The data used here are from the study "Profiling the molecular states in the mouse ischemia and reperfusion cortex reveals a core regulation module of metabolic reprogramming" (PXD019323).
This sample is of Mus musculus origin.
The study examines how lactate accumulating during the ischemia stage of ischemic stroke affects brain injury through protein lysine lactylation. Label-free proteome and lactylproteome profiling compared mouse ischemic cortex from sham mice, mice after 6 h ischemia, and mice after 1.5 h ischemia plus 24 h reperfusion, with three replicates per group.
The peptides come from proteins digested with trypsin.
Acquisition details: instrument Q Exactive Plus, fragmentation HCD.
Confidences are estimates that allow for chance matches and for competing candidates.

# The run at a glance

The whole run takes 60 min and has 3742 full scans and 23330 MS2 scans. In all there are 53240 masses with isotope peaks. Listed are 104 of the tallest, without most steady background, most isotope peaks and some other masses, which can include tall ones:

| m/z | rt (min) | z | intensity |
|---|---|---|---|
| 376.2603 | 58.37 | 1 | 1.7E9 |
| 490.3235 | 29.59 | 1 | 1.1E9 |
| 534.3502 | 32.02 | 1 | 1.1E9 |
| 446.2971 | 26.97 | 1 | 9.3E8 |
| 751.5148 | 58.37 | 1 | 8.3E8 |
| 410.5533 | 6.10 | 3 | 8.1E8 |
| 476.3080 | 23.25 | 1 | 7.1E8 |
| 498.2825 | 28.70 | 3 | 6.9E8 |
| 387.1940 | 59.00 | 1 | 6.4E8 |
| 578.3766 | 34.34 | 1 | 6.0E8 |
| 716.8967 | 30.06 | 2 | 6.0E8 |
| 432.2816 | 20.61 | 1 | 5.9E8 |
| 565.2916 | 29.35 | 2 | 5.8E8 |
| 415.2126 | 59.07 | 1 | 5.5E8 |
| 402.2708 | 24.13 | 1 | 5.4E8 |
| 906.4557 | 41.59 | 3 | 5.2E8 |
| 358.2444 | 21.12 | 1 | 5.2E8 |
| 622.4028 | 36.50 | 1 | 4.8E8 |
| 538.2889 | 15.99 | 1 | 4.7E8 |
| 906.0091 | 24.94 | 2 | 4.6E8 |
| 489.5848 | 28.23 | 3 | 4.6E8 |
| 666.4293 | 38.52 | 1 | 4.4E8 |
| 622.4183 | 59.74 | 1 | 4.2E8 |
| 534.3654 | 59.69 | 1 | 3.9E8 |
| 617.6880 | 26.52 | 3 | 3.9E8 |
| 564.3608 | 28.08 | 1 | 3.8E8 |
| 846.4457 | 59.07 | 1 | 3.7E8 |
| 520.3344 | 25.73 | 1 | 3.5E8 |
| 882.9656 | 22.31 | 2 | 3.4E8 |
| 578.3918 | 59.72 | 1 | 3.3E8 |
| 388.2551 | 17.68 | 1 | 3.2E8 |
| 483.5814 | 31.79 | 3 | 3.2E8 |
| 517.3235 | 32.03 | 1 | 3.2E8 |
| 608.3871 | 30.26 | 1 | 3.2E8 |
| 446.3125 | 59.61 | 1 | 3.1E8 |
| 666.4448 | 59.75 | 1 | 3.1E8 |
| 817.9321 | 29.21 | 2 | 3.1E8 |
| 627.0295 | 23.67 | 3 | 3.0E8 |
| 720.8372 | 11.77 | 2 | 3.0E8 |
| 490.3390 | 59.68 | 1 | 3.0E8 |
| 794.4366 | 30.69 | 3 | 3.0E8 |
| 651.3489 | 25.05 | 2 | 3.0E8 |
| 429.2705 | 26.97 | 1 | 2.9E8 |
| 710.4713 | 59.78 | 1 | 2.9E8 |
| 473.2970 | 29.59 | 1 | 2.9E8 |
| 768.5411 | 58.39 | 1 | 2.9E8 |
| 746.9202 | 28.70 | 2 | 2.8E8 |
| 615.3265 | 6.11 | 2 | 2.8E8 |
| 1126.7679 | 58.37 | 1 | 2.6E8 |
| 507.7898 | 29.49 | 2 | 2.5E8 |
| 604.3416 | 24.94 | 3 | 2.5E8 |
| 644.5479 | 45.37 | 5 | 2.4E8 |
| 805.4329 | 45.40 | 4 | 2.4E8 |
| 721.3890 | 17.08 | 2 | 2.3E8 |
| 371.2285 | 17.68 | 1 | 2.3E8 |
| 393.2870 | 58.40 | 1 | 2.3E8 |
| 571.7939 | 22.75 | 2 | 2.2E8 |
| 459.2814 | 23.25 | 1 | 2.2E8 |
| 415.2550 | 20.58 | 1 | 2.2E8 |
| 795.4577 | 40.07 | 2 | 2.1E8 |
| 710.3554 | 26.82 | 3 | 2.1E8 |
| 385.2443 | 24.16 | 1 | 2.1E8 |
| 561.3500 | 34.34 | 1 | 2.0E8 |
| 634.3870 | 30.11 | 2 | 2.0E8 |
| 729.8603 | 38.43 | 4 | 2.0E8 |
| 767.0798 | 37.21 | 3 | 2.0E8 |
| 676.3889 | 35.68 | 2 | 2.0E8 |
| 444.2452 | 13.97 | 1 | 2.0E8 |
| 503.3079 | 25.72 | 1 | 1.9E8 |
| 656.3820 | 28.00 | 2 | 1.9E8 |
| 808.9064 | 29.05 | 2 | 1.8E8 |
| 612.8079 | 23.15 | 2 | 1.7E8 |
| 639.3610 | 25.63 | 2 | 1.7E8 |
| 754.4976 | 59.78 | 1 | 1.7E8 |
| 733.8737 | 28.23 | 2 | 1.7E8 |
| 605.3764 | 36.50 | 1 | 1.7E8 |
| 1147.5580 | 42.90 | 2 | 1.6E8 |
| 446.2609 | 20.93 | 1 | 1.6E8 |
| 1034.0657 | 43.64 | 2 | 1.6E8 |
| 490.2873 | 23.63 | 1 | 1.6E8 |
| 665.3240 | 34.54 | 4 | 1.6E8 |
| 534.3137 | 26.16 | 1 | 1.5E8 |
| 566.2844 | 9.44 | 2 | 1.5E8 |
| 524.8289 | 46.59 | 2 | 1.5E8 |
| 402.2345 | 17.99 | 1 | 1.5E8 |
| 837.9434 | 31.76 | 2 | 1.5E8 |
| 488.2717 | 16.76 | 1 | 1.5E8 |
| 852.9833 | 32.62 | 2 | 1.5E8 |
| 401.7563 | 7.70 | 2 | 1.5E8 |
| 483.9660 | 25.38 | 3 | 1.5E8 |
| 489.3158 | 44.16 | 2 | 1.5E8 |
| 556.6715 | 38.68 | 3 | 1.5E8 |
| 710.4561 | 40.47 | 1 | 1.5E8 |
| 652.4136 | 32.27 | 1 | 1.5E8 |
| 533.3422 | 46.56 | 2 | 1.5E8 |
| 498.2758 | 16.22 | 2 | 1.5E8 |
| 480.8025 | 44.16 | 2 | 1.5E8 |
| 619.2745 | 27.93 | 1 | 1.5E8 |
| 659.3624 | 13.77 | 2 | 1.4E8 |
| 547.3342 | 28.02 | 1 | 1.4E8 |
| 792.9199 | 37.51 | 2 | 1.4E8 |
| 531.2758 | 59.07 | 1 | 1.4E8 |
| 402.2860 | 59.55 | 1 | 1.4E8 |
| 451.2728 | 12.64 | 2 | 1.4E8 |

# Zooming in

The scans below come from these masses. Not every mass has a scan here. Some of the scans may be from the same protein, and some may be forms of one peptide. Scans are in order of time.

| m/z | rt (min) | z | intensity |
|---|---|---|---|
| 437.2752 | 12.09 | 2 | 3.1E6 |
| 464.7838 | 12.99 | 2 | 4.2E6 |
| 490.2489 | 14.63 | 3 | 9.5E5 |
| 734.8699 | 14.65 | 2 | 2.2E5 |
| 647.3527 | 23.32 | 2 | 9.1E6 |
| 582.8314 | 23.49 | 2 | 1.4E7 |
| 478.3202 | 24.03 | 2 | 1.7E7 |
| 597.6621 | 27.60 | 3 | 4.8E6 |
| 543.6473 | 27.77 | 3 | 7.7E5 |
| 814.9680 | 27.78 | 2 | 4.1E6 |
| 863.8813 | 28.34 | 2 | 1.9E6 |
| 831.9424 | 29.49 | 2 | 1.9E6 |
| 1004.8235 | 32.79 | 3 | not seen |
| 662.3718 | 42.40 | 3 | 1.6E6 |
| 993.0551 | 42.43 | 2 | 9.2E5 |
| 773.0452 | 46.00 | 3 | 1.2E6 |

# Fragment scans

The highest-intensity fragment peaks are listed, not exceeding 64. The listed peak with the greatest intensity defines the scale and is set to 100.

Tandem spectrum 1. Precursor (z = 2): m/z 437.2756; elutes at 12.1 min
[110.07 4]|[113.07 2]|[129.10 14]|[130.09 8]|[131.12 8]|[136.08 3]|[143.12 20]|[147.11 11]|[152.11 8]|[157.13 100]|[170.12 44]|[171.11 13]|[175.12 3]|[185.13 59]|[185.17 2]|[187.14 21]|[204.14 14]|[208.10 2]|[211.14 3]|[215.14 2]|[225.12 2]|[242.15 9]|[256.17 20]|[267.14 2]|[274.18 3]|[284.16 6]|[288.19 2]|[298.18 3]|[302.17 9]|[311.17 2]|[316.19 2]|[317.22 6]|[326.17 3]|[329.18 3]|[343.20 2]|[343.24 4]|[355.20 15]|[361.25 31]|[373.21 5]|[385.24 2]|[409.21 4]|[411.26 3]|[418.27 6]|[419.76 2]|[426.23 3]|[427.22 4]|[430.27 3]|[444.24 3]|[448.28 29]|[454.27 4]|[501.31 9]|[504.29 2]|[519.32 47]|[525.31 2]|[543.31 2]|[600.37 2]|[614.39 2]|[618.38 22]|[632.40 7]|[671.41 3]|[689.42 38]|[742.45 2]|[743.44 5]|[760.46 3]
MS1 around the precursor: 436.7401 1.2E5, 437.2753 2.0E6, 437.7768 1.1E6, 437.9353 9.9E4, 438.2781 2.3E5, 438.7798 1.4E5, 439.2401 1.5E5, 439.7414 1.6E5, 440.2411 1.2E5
Fragment assignments: 147.11 -> y_1 +K, 361.25 -> y_2 +K[hydroxyisobutyryl], 448.28 -> y_3 +S, 519.32 -> y_4 +A, 618.38 -> y_5 +V, 689.42 -> y_6 +A, 185.13 -> b_2 +AL, 256.17 -> b_3 +A, 129.10 -> y_1-H2O, 130.09 -> y_1-NH3, 343.24 -> y_2-H2O, 430.27 -> y_3-H2O, 501.31 -> y_4-H2O, 600.37 -> y_5-H2O, 671.41 -> y_6-H2O, 157.13 -> a_2, 143.12 -> internal-AV-CO, 171.11 -> internal-AV, 242.15 -> internal-AVA, 274.18 -> internal-SK[hydroxyisobutyryl]-CO, 284.16 -> internal-SK[hydroxyisobutyryl]-H2O, 302.17 -> internal-SK[hydroxyisobutyryl], 329.18 -> internal-AVAS, 355.20 -> internal-ASK[hydroxyisobutyryl]-H2O, 373.21 -> internal-ASK[hydroxyisobutyryl]
Sequence: ALAVASK[hydroxyisobutyryl]K [90%]

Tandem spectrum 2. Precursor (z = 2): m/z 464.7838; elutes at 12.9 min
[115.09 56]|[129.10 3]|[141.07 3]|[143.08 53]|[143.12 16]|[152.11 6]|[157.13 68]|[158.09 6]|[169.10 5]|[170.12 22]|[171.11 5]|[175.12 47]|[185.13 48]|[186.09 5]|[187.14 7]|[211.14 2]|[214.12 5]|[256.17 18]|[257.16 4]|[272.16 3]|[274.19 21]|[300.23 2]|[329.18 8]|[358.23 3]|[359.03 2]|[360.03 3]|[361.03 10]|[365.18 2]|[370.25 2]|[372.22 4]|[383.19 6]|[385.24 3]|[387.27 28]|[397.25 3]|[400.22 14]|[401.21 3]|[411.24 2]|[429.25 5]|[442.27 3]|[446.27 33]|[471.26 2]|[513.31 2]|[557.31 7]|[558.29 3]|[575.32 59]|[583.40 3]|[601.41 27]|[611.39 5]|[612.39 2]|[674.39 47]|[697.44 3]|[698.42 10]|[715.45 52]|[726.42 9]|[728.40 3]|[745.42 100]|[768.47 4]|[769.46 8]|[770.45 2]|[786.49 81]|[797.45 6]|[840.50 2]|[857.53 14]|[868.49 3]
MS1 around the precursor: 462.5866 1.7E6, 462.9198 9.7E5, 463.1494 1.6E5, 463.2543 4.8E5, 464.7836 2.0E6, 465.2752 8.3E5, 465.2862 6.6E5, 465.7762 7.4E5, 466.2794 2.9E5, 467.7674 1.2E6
Fragment assignments: 175.12 -> y_1 +R, 274.19 -> y_2 +V, 387.27 -> y_3 +L, 601.41 -> y_4 +K[hydroxyisobutyryl], 715.45 -> y_5 +N, 358.23 -> y_5++, 786.49 -> y_6 +A, 857.53 -> y_7 +A, 143.08 -> b_2 +AA, 214.12 -> b_3 +A, 158.09 -> y_1-NH3, 257.16 -> y_2-NH3, 370.25 -> y_3-NH3, 583.40 -> y_4-H2O, 698.42 -> y_5-NH3, 769.46 -> y_6-NH3, 385.24 -> y_6-NH3++, 840.50 -> y_7-NH3, 115.09 -> a_2, 186.09 -> internal-AN, 329.18 -> internal-NK[hydroxyisobutyryl], 400.22 -> internal-ANK[hydroxyisobutyryl], 442.27 -> internal-NK[hydroxyisobutyryl]L, 471.26 -> internal-AANK[hydroxyisobutyryl], 513.31 -> internal-ANK[hydroxyisobutyryl]L
Sequence: AAANK[hydroxyisobutyryl]LVR [90%]

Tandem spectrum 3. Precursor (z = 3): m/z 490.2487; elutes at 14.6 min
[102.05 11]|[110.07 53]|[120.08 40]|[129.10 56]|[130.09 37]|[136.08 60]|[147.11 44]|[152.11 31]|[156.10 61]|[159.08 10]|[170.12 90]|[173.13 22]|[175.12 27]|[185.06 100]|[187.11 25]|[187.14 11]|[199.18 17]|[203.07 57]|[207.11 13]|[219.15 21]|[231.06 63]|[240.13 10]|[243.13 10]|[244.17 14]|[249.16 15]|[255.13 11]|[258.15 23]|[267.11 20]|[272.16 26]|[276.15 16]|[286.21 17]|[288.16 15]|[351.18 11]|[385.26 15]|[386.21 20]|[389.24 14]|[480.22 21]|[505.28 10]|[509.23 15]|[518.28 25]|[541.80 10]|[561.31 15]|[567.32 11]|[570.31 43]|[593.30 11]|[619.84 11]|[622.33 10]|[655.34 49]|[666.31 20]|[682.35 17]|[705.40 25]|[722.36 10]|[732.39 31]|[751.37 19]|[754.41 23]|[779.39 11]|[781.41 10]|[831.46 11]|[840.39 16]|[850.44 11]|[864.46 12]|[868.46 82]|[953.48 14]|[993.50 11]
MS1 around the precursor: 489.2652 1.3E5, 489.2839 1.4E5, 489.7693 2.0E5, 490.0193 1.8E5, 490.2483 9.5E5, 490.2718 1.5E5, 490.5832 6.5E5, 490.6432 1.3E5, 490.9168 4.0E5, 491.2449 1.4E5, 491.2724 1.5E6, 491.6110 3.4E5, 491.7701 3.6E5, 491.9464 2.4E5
Fragment assignments: 147.11 -> y_1 +K, 276.15 -> y_2 +E, 389.24 -> y_3 +L, 518.28 -> y_4 +E, 655.34 -> y_5 +H, 754.41 -> y_6 +V, 868.46 -> y_7 +N, 541.80 -> y_8++ +K[hydroxyisobutyryl], 570.31 -> y_9++ +G, 619.84 -> y_10++ +V, 231.06 -> b_2 +DD, 129.10 -> y_1-H2O, 130.09 -> y_1-NH3, 258.15 -> y_2-H2O, 850.44 -> y_7-H2O, 203.07 -> a_2, 351.18 -> internal-NVH, 386.21 -> internal-GK[hydroxyisobutyryl]N, 480.22 -> internal-NVHE, 102.05 -> immonium E, 110.07 -> immonium H
Sequence: DDVGK[hydroxyisobutyryl]NVHELEK [90%]

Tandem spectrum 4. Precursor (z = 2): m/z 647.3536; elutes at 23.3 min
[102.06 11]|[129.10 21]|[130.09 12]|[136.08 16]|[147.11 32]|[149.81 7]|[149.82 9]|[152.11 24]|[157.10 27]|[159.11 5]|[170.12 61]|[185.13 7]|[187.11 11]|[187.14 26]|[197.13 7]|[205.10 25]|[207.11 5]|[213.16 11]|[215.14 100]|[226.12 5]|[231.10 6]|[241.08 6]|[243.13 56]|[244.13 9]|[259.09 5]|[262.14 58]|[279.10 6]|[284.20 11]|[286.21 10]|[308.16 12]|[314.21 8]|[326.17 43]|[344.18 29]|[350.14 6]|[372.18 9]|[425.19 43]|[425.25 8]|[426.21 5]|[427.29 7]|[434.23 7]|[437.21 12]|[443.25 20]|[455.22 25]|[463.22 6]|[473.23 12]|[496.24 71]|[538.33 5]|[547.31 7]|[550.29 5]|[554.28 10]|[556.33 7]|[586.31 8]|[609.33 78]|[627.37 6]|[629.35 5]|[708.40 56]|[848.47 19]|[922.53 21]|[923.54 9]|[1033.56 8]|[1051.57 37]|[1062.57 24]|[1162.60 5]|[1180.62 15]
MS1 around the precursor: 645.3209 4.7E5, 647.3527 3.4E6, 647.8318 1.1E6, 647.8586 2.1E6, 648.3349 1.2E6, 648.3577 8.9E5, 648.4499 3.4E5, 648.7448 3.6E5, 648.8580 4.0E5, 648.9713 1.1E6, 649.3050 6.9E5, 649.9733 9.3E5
Fragment assignments: 147.11 -> y_1 +K, 262.14 -> y_2 +D, 496.24 -> y_4 +AY, 609.33 -> y_5 +L, 708.40 -> y_6 +V, 922.53 -> y_7 +K[hydroxyisobutyryl], 1051.57 -> y_8 +E, 1180.62 -> y_9 +E, 243.13 -> b_2 +LE, 372.18 -> b_3 +E, 586.31 -> b_4 +K[hydroxyisobutyryl], 129.10 -> y_1-H2O, 130.09 -> y_1-NH3, 244.13 -> y_2-H2O, 1033.56 -> y_8-H2O, 1162.60 -> y_9-H2O, 215.14 -> a_2, 344.18 -> a_3, 185.13 -> internal-LA, 213.16 -> internal-VL, 231.10 -> internal-EE-CO, 241.08 -> internal-EE-H2O, 259.09 -> internal-EE, 279.10 -> internal-YD, 284.20 -> internal-VLA, 286.21 -> internal-K[hydroxyisobutyryl]V-CO, 314.21 -> internal-K[hydroxyisobutyryl]V, 350.14 -> internal-AYD, 427.29 -> internal-K[hydroxyisobutyryl]VL, 443.25 -> internal-EK[hydroxyisobutyryl]V, 455.22 -> internal-EEK[hydroxyisobutyryl]-H2O, 463.22 -> internal-LAYD, 473.23 -> internal-EEK[hydroxyisobutyryl], 556.33 -> internal-EK[hydroxyisobutyryl]VL, 102.06 -> immonium E, 136.08 -> immonium Y
Sequence: LEEK[hydroxyisobutyryl]VLAYDK [90%]

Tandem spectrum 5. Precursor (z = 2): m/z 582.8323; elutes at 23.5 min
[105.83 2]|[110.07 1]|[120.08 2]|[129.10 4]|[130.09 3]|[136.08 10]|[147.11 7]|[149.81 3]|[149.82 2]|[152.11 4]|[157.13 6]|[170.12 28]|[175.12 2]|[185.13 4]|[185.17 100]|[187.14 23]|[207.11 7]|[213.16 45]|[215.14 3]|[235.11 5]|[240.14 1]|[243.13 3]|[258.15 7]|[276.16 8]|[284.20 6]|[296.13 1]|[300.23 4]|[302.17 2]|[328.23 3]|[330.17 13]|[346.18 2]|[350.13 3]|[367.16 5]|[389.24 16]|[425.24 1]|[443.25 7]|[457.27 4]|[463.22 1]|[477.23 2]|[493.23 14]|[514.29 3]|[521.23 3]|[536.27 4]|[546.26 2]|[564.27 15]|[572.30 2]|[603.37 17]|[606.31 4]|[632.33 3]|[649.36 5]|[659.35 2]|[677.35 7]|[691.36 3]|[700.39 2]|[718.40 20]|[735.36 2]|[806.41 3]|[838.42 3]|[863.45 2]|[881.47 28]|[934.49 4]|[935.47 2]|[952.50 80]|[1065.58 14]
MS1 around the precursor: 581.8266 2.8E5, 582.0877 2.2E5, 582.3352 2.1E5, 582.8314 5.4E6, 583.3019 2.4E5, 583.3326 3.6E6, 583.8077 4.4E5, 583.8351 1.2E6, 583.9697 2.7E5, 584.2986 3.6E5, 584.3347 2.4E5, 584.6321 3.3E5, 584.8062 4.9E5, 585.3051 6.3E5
Fragment assignments: 147.11 -> y_1 +K, 276.16 -> y_2 +E, 389.24 -> y_3 +L, 603.37 -> y_4 +K[hydroxyisobutyryl], 718.40 -> y_5 +D, 881.47 -> y_6 +Y, 952.50 -> y_7 +A, 1065.58 -> y_8 +L, 213.16 -> b_2 +VL, 284.20 -> b_3 +A, 129.10 -> y_1-H2O, 130.09 -> y_1-NH3, 258.15 -> y_2-H2O, 700.39 -> y_5-H2O, 863.45 -> y_6-H2O, 934.49 -> y_7-H2O, 935.47 -> y_7-NH3, 185.17 -> a_2, 157.13 -> internal-LA-CO, 185.13 -> internal-LA, 207.11 -> internal-AY-CO, 215.14 -> internal-LE-CO, 235.11 -> internal-AY, 243.13 -> internal-LE, 300.23 -> internal-K[hydroxyisobutyryl]L-CO, 302.17 -> internal-DK[hydroxyisobutyryl]-CO, 328.23 -> internal-K[hydroxyisobutyryl]L, 330.17 -> internal-DK[hydroxyisobutyryl], 350.13 -> internal-AYD, 443.25 -> internal-DK[hydroxyisobutyryl]L, 457.27 -> internal-K[hydroxyisobutyryl]LE, 463.22 -> internal-LAYD, 493.23 -> internal-YDK[hydroxyisobutyryl], 564.27 -> internal-AYDK[hydroxyisobutyryl], 572.30 -> internal-DK[hydroxyisobutyryl]LE, 606.31 -> internal-YDK[hydroxyisobutyryl]L, 136.08 -> immonium Y
Sequence: VLAYDK[hydroxyisobutyryl]LEK [90%]

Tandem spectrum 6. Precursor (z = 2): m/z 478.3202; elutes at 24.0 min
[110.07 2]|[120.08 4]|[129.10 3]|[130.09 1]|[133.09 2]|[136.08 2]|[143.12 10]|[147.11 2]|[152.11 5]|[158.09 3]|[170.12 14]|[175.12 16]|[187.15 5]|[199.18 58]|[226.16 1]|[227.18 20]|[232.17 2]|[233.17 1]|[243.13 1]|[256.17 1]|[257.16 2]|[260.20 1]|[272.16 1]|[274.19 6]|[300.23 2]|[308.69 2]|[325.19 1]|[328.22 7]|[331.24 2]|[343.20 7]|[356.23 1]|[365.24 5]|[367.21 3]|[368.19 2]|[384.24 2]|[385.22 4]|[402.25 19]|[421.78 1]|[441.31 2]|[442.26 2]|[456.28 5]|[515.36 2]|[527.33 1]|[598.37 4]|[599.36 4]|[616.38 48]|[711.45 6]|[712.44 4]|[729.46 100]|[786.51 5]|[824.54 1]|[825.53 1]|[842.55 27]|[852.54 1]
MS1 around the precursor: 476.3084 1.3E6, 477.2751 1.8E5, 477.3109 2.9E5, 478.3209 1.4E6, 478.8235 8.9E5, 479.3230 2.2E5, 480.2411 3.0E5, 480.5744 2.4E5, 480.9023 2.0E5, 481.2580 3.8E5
Fragment assignments: 175.12 -> y_1 +R, 274.19 -> y_2 +V, 402.25 -> y_3 +Q, 616.38 -> y_4 +K[hydroxyisobutyryl], 308.69 -> y_4++, 729.46 -> y_5 +L, 365.24 -> y_5++, 842.55 -> y_6 +L, 421.78 -> y_6++, 227.18 -> b_2 +LL, 158.09 -> y_1-NH3, 257.16 -> y_2-NH3, 384.24 -> y_3-H2O, 385.22 -> y_3-NH3, 598.37 -> y_4-H2O, 599.36 -> y_4-NH3, 712.44 -> y_5-NH3, 199.18 -> a_2, 300.23 -> internal-LK[hydroxyisobutyryl]-CO, 328.22 -> internal-LK[hydroxyisobutyryl], 343.20 -> internal-K[hydroxyisobutyryl]Q, 441.31 -> internal-LLK[hydroxyisobutyryl], 442.26 -> internal-K[hydroxyisobutyryl]QV, 456.28 -> internal-LK[hydroxyisobutyryl]Q
Sequence: LLLK[hydroxyisobutyryl]QVR [90%]

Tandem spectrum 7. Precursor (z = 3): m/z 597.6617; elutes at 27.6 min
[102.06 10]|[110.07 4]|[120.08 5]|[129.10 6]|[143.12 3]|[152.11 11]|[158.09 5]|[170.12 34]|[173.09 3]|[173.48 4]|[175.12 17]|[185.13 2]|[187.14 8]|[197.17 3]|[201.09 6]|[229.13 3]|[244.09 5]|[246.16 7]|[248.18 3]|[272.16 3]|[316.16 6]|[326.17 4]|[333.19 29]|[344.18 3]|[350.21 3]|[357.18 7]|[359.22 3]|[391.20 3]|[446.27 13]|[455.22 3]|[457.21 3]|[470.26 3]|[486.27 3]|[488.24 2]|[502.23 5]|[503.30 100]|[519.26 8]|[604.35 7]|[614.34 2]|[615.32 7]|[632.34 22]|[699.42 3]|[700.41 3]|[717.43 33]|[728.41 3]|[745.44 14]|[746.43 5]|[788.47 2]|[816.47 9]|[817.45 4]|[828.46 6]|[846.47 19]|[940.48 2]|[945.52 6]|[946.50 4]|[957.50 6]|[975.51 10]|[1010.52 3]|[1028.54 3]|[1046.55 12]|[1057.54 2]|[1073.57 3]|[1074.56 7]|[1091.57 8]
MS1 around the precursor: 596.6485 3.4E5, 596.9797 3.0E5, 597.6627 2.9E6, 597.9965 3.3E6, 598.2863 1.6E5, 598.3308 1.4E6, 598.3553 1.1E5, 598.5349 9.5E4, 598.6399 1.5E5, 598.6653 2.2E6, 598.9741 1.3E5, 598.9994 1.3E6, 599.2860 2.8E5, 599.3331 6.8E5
Fragment assignments: 175.12 -> y_1 +R, 246.16 -> y_2 +A, 333.19 -> y_3 +S, 446.27 -> y_4 +I, 503.30 -> y_5 +G, 717.43 -> y_6 +K[hydroxyisobutyryl], 359.22 -> y_6++, 846.47 -> y_7 +E, 975.51 -> y_8 +E, 1046.55 -> y_9 +A, 391.20 -> b_3 +KFD, 519.26 -> b_4 +Q, 632.34 -> b_5 +L, 745.44 -> b_6 +L, 816.47 -> b_7 +A, 945.52 -> b_8 +E, 1074.56 -> b_9 +E, 158.09 -> y_1-NH3, 229.13 -> y_2-NH3, 316.16 -> y_3-NH3, 486.27 -> y_5-NH3, 699.42 -> y_6-H2O, 700.41 -> y_6-NH3, 350.21 -> y_6-H2O++, 828.46 -> y_7-H2O, 957.50 -> y_8-H2O, 1028.54 -> y_9-H2O, 502.23 -> b_4-NH3, 614.34 -> b_5-H2O, 615.32 -> b_5-NH3, 728.41 -> b_6-NH3, 1057.54 -> b_9-NH3, 248.18 -> a_2, 604.35 -> a_5, 788.47 -> a_7, 173.09 -> internal-AE-CO, 185.13 -> internal-LA, 201.09 -> internal-AE, 244.09 -> internal-DQ, 272.16 -> internal-K[hydroxyisobutyryl]G, 326.17 -> internal-EK[hydroxyisobutyryl]-H2O, 344.18 -> internal-EK[hydroxyisobutyryl], 357.18 -> internal-DQL, 102.06 -> immonium E, 120.08 -> immonium F
Sequence: KFDQLLAEEK[hydroxyisobutyryl]GISAR [90%]

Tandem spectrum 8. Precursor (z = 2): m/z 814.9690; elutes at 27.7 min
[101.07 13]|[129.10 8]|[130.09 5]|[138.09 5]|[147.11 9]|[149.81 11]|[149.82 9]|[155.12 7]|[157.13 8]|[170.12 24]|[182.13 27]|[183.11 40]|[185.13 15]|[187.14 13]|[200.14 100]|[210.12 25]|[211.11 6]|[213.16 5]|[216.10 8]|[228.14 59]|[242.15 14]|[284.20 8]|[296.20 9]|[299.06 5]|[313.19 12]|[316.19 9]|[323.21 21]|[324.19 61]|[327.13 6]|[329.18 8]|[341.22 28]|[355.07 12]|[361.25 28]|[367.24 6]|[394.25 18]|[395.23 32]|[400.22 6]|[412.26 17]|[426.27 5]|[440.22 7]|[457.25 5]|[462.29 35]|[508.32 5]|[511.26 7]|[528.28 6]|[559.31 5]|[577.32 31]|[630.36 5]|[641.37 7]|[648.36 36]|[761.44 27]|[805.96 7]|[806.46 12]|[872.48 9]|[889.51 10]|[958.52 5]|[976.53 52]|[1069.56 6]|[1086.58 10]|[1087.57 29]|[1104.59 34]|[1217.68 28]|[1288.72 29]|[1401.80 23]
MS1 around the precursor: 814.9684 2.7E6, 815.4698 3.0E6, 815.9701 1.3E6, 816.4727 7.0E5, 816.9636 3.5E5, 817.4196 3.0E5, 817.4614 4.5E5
Fragment assignments: 147.11 -> y_1 +K, 361.25 -> y_2 +K[hydroxyisobutyryl], 462.29 -> y_3 +T, 577.32 -> y_4 +D, 648.36 -> y_5 +A, 761.44 -> y_6 +L, 889.51 -> y_7 +Q, 976.53 -> y_8 +S, 1104.59 -> y_9 +Q, 1217.68 -> y_10 +L, 1288.72 -> y_11 +A, 1401.80 -> y_12 +L, 228.14 -> b_2 +QV, 341.22 -> b_3 +L, 412.26 -> b_4 +A, 129.10 -> y_1-H2O, 130.09 -> y_1-NH3, 559.31 -> y_4-H2O, 872.48 -> y_7-NH3, 958.52 -> y_8-H2O, 1086.58 -> y_9-H2O, 1087.57 -> y_9-NH3, 210.12 -> b_2-H2O, 211.11 -> b_2-NH3, 323.21 -> b_3-H2O, 324.19 -> b_3-NH3, 394.25 -> b_4-H2O, 395.23 -> b_4-NH3, 508.32 -> b_5-NH3, 101.07 -> a_1, 200.14 -> a_2, 805.96 -> precursor-H2O++, 806.46 -> precursor-NH3++, 157.13 -> internal-LA-CO, 185.13 -> internal-LA, 213.16 -> internal-VL, 216.10 -> internal-QS, 242.15 -> internal-LQ, 284.20 -> internal-VLA, 313.19 -> internal-ALQ, 316.19 -> internal-TK[hydroxyisobutyryl], 329.18 -> internal-LQS, 400.22 -> internal-ALQS, 426.27 -> internal-LALQ
Sequence: QVLALQSQLADTK[hydroxyisobutyryl]K [90%]

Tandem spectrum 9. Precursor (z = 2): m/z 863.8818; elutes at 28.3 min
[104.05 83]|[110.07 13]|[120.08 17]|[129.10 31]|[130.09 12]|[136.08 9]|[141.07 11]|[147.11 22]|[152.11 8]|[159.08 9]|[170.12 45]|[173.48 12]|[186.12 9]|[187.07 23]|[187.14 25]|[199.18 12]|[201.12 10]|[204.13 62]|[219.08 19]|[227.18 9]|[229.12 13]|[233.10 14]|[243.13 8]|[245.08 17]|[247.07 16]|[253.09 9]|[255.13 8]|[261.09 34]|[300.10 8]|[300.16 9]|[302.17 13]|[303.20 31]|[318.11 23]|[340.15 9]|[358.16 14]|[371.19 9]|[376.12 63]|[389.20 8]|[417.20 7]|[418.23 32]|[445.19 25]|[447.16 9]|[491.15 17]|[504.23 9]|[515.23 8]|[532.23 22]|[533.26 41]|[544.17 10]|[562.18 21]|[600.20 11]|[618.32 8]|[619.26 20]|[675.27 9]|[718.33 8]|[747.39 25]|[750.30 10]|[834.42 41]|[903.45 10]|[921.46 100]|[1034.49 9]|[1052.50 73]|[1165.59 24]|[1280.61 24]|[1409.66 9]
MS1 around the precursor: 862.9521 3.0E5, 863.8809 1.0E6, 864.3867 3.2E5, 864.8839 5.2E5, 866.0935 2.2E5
Fragment assignments: 147.11 -> y_1 +K, 204.13 -> y_2 +G, 303.20 -> y_3 +V, 418.23 -> y_4 +D, 533.26 -> y_5 +D, 747.39 -> y_6 +K[hydroxyisobutyryl], 834.42 -> y_7 +S, 921.46 -> y_8 +S, 1052.50 -> y_9 +M, 1165.59 -> y_10 +L, 1280.61 -> y_11 +D, 1409.66 -> y_12 +E, 187.07 -> b_2 +AD, 318.11 -> b_3 +M, 447.16 -> b_4 +E, 562.18 -> b_5 +D, 675.27 -> b_6 +L, 129.10 -> y_1-H2O, 130.09 -> y_1-NH3, 186.12 -> y_2-H2O, 903.45 -> y_8-H2O, 1034.49 -> y_9-H2O, 300.10 -> b_3-H2O, 544.17 -> b_5-H2O, 159.08 -> a_2, 201.12 -> internal-DL-CO, 219.08 -> internal-MS, 229.12 -> internal-DL, 233.10 -> internal-ME-CO, 245.08 -> internal-ED, 247.07 -> internal-DM, 261.09 -> internal-ME, 302.17 -> internal-SK[hydroxyisobutyryl], 340.15 -> internal-EDL-H2O, 358.16 -> internal-EDL, 371.19 -> internal-SSK[hydroxyisobutyryl]-H2O, 376.12 -> internal-DME, 389.20 -> internal-SSK[hydroxyisobutyryl], 417.20 -> internal-SK[hydroxyisobutyryl]D, 445.19 -> internal-K[hydroxyisobutyryl]DD, 491.15 -> internal-DMED, 504.23 -> internal-SSK[hydroxyisobutyryl]D, 532.23 -> internal-SK[hydroxyisobutyryl]DD, 104.05 -> immonium M
Sequence: ADMEDLMSSK[hydroxyisobutyryl]DDVGK [90%]

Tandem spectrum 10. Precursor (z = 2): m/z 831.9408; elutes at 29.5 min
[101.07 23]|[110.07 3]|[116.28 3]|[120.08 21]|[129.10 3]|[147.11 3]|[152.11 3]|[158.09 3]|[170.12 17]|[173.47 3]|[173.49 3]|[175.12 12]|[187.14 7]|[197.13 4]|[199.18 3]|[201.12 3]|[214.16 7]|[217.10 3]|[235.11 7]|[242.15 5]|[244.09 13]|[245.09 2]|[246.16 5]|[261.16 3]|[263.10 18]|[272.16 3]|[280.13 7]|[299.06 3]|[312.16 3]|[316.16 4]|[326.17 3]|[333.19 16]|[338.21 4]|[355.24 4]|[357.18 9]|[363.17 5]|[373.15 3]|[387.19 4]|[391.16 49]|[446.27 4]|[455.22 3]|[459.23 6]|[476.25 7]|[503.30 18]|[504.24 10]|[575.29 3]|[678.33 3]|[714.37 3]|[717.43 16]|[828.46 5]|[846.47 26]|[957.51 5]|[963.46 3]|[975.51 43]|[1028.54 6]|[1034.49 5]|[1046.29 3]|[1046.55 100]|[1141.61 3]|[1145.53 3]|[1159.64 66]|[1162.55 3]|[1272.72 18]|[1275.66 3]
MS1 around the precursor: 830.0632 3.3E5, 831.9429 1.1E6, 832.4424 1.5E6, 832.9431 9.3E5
Against scan 7, the neutral mass is about 128.10 Da lighter. Recurring here: that scan's y_2, y_3, y_4, y_5, y_6, y_7, y_8 and y_9. Shifted by that mass: scan 7's b_3 to 263.10 (b_2 here), b_4 to 391.16 (b_3 here).
Fragment assignments: 175.12 -> y_1 +R, 246.16 -> y_2 +A, 333.19 -> y_3 +S, 446.27 -> y_4 +I, 503.30 -> y_5 +G, 717.43 -> y_6 +K[hydroxyisobutyryl], 846.47 -> y_7 +E, 975.51 -> y_8 +E, 1046.55 -> y_9 +A, 1159.64 -> y_10 +L, 1272.72 -> y_11 +L, 263.10 -> b_2 +FD, 391.16 -> b_3 +Q, 158.09 -> y_1-NH3, 316.16 -> y_3-NH3, 828.46 -> y_7-H2O, 957.51 -> y_8-H2O, 1028.54 -> y_9-H2O, 1141.61 -> y_10-H2O, 245.09 -> b_2-H2O, 373.15 -> b_3-H2O, 235.11 -> a_2, 363.17 -> a_3, 201.12 -> internal-IS, 214.16 -> internal-QL-CO, 242.15 -> internal-QL, 244.09 -> internal-DQ, 272.16 -> internal-K[hydroxyisobutyryl]G, 355.24 -> internal-QLL, 357.18 -> internal-DQL, 101.07 -> immonium Q, 120.08 -> immonium F
Sequence: FDQLLAEEK[hydroxyisobutyryl]GISAR [90%]

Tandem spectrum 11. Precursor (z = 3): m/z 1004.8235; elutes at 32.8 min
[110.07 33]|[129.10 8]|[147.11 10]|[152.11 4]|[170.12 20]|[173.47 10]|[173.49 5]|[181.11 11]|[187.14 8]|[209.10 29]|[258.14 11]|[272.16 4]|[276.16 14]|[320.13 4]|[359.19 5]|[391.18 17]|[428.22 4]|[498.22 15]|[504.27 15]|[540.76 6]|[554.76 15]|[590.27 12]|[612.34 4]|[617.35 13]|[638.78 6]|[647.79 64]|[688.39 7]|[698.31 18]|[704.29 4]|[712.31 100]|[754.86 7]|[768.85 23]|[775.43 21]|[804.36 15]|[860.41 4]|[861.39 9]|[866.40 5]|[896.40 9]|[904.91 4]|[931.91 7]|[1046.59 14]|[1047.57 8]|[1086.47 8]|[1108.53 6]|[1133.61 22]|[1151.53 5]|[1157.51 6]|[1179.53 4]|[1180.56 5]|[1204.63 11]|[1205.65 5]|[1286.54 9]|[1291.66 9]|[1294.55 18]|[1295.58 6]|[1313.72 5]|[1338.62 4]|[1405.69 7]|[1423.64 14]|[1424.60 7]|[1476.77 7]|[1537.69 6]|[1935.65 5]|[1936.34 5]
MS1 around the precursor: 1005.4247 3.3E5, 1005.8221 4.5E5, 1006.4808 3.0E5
Fragment assignments: 147.11 -> y_1 +K, 276.16 -> y_2 +E, 391.18 -> y_3 +D, 504.27 -> y_4 +L, 617.35 -> y_5 +L, 688.39 -> y_6 +A, 775.43 -> y_7 +S, 1046.59 -> y_9 +GK[hydroxyisobutyryl], 1133.61 -> y_10 +S, 1204.63 -> y_11 +A, 1291.66 -> y_12 +S, 1476.77 -> y_14 +AN, 209.10 -> b_2 +HA, 498.22 -> b_8++, 554.76 -> b_9++ +L, 1179.53 -> b_10 +A, 590.27 -> b_10++, 1294.55 -> b_11 +D, 647.79 -> b_11++, 712.31 -> b_12++ +E, 768.85 -> b_13++ +I, 804.36 -> b_14++ +A, 861.39 -> b_15++ +N, 904.91 -> b_16++ +S, 129.10 -> y_1-H2O, 258.14 -> y_2-H2O, 320.13 -> b_3-H2O, 638.78 -> b_11-H2O++, 896.40 -> b_16-NH3++, 931.91 -> b_17-NH3++, 181.11 -> a_2, 272.16 -> internal-GK[hydroxyisobutyryl], 359.19 -> internal-SGK[hydroxyisobutyryl], 428.22 -> internal-EIAN, 110.07 -> immonium H
Sequence: HAEQERDELADEIANSASGK[hydroxyisobutyryl]SALLDEK [90%]

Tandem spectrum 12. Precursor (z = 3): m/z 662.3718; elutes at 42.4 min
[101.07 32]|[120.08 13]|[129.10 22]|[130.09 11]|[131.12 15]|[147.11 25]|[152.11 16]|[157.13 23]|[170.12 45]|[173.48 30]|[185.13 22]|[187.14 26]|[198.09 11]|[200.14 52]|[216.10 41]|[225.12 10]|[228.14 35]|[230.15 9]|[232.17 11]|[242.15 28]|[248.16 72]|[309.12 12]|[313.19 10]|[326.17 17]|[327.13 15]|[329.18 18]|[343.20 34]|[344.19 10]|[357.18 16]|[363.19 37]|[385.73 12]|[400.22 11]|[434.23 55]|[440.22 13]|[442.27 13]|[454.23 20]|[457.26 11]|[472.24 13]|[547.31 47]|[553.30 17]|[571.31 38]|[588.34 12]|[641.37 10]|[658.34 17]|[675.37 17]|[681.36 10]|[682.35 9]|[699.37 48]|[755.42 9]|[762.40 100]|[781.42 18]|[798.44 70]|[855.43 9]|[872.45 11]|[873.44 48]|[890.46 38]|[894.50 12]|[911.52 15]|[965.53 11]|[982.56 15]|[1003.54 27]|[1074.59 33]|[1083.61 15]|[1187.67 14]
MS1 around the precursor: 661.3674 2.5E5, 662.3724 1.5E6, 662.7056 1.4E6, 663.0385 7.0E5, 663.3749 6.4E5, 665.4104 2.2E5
Fragment assignments: 147.11 -> y_1 +K, 248.16 -> y_2 +T, 363.19 -> y_3 +D, 434.23 -> y_4 +A, 547.31 -> y_5 +L, 675.37 -> y_6 +Q, 762.40 -> y_7 +S, 890.46 -> y_8 +Q, 1003.54 -> y_9 +L, 1074.59 -> y_10 +A, 1187.67 -> y_11 +L, 228.14 -> b_2 +NL, 357.18 -> b_3 +E, 571.31 -> b_4 +K[hydroxyisobutyryl], 699.37 -> b_5 +Q, 798.44 -> b_6 +V, 911.52 -> b_7 +L, 982.56 -> b_8 +A, 129.10 -> y_1-H2O, 130.09 -> y_1-NH3, 230.15 -> y_2-H2O, 658.34 -> y_6-NH3, 872.45 -> y_8-H2O, 873.44 -> y_8-NH3, 553.30 -> b_4-H2O, 681.36 -> b_5-H2O, 781.42 -> b_6-NH3, 894.50 -> b_7-NH3, 965.53 -> b_8-NH3, 200.14 -> a_2, 329.18 -> a_3, 157.13 -> internal-LA-CO, 185.13 -> internal-LA, 198.09 -> internal-QS-H2O, 216.10 -> internal-QS, 242.15 -> internal-LQ, 313.19 -> internal-ALQ, 326.17 -> internal-EK[hydroxyisobutyryl]-H2O, 343.20 -> internal-K[hydroxyisobutyryl]Q, 344.19 -> internal-EK[hydroxyisobutyryl], 400.22 -> internal-ALQS, 442.27 -> internal-K[hydroxyisobutyryl]QV, 454.23 -> internal-EK[hydroxyisobutyryl]Q-H2O, 472.24 -> internal-EK[hydroxyisobutyryl]Q, 101.07 -> immonium Q
Sequence: NLEK[hydroxyisobutyryl]QVLALQSQLADTK [90%]

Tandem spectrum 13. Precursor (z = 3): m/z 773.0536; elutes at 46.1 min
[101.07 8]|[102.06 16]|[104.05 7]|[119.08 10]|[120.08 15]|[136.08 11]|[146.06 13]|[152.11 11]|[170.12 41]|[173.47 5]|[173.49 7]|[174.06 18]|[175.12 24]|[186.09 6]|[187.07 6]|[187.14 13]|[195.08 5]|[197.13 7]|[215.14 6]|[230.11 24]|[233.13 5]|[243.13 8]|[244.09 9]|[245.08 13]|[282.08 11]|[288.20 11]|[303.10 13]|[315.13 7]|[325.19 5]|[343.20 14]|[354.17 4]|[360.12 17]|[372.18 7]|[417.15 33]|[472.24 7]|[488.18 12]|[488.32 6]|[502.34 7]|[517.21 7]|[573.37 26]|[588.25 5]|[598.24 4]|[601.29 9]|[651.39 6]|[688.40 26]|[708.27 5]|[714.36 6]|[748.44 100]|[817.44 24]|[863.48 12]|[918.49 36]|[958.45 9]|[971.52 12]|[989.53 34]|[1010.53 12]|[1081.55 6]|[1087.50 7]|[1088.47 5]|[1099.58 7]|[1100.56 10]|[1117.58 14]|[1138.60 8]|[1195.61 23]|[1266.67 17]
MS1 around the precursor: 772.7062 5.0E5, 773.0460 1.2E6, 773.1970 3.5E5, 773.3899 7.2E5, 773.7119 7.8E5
Fragment assignments: 175.12 -> y_1 +R, 288.20 -> y_2 +L, 502.34 -> y_3 +K[hydroxyisobutyryl], 573.37 -> y_4 +A, 688.40 -> y_5 +D, 817.44 -> y_6 +E, 918.49 -> y_7 +T, 989.53 -> y_8 +A, 1117.58 -> y_9 +Q, 230.11 -> b_2 +TQ, 343.20 -> b_3 +L, 472.24 -> b_4 +E, 714.36 -> b_6 +EL, 958.45 -> b_8 +ED, 971.52 -> y_8-H2O, 1099.58 -> y_9-H2O, 1100.56 -> y_9-NH3, 325.19 -> b_3-H2O, 354.17 -> internal-LEE-H2O, 372.18 -> internal-LEE, 101.07 -> immonium Q, 102.06 -> immonium E
Sequence: TQLEELEDELQATEDAK[hydroxyisobutyryl]LR [90%]

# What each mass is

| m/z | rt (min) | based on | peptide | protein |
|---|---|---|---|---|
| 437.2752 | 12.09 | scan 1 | ALAVASK[hydroxyisobutyryl]K | Myh10 |
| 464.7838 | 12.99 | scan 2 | AAANK[hydroxyisobutyryl]LVR | Myh10 |
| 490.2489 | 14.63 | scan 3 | DDVGK[hydroxyisobutyryl]NVHELEK | Myh10 (or a close relative) |
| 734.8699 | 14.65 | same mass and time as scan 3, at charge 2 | DDVGK[hydroxyisobutyryl]NVHELEK | Myh10 (or a close relative) |
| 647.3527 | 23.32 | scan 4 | LEEK[hydroxyisobutyryl]VLAYDK | Myh10 |
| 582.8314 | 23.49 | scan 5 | VLAYDK[hydroxyisobutyryl]LEK | Myh10 |
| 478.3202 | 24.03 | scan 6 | LLLK[hydroxyisobutyryl]QVR | Myh10 |
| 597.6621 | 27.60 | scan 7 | KFDQLLAEEK[hydroxyisobutyryl]GISAR | Myh10 |
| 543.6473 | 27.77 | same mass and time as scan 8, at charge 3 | QVLALQSQLADTK[hydroxyisobutyryl]K | Myh10 |
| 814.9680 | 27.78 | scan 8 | QVLALQSQLADTK[hydroxyisobutyryl]K | Myh10 |
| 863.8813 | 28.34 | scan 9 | ADMEDLMSSK[hydroxyisobutyryl]DDVGK | Myh10 |
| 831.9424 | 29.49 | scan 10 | FDQLLAEEK[hydroxyisobutyryl]GISAR | Myh10 |
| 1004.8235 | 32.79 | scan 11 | HAEQERDELADEIANSASGK[hydroxyisobutyryl]SALLDEK | Myh10 |
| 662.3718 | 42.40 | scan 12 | NLEK[hydroxyisobutyryl]QVLALQSQLADTK | Myh10 |
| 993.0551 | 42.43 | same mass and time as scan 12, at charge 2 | NLEK[hydroxyisobutyryl]QVLALQSQLADTK | Myh10 |
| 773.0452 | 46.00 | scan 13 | TQLEELEDELQATEDAK[hydroxyisobutyryl]LR | Myh10 (or a close relative) |

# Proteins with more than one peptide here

- Scans 1, 2, 3, 4, 5, 6, 7, 8, 9, 10, 11, 12 and 13: 13 peptides of Myosin-10 (Myh10, Q61879). These scans cover residues 1361-1378, 1408-1420, 1452-1466, 1511-1532, 1546-1564, 1593-1599, 1613-1620, 1705-1731 and 1838-1845 of its 1976 residues. 2 of the peptides could also come from a close relative.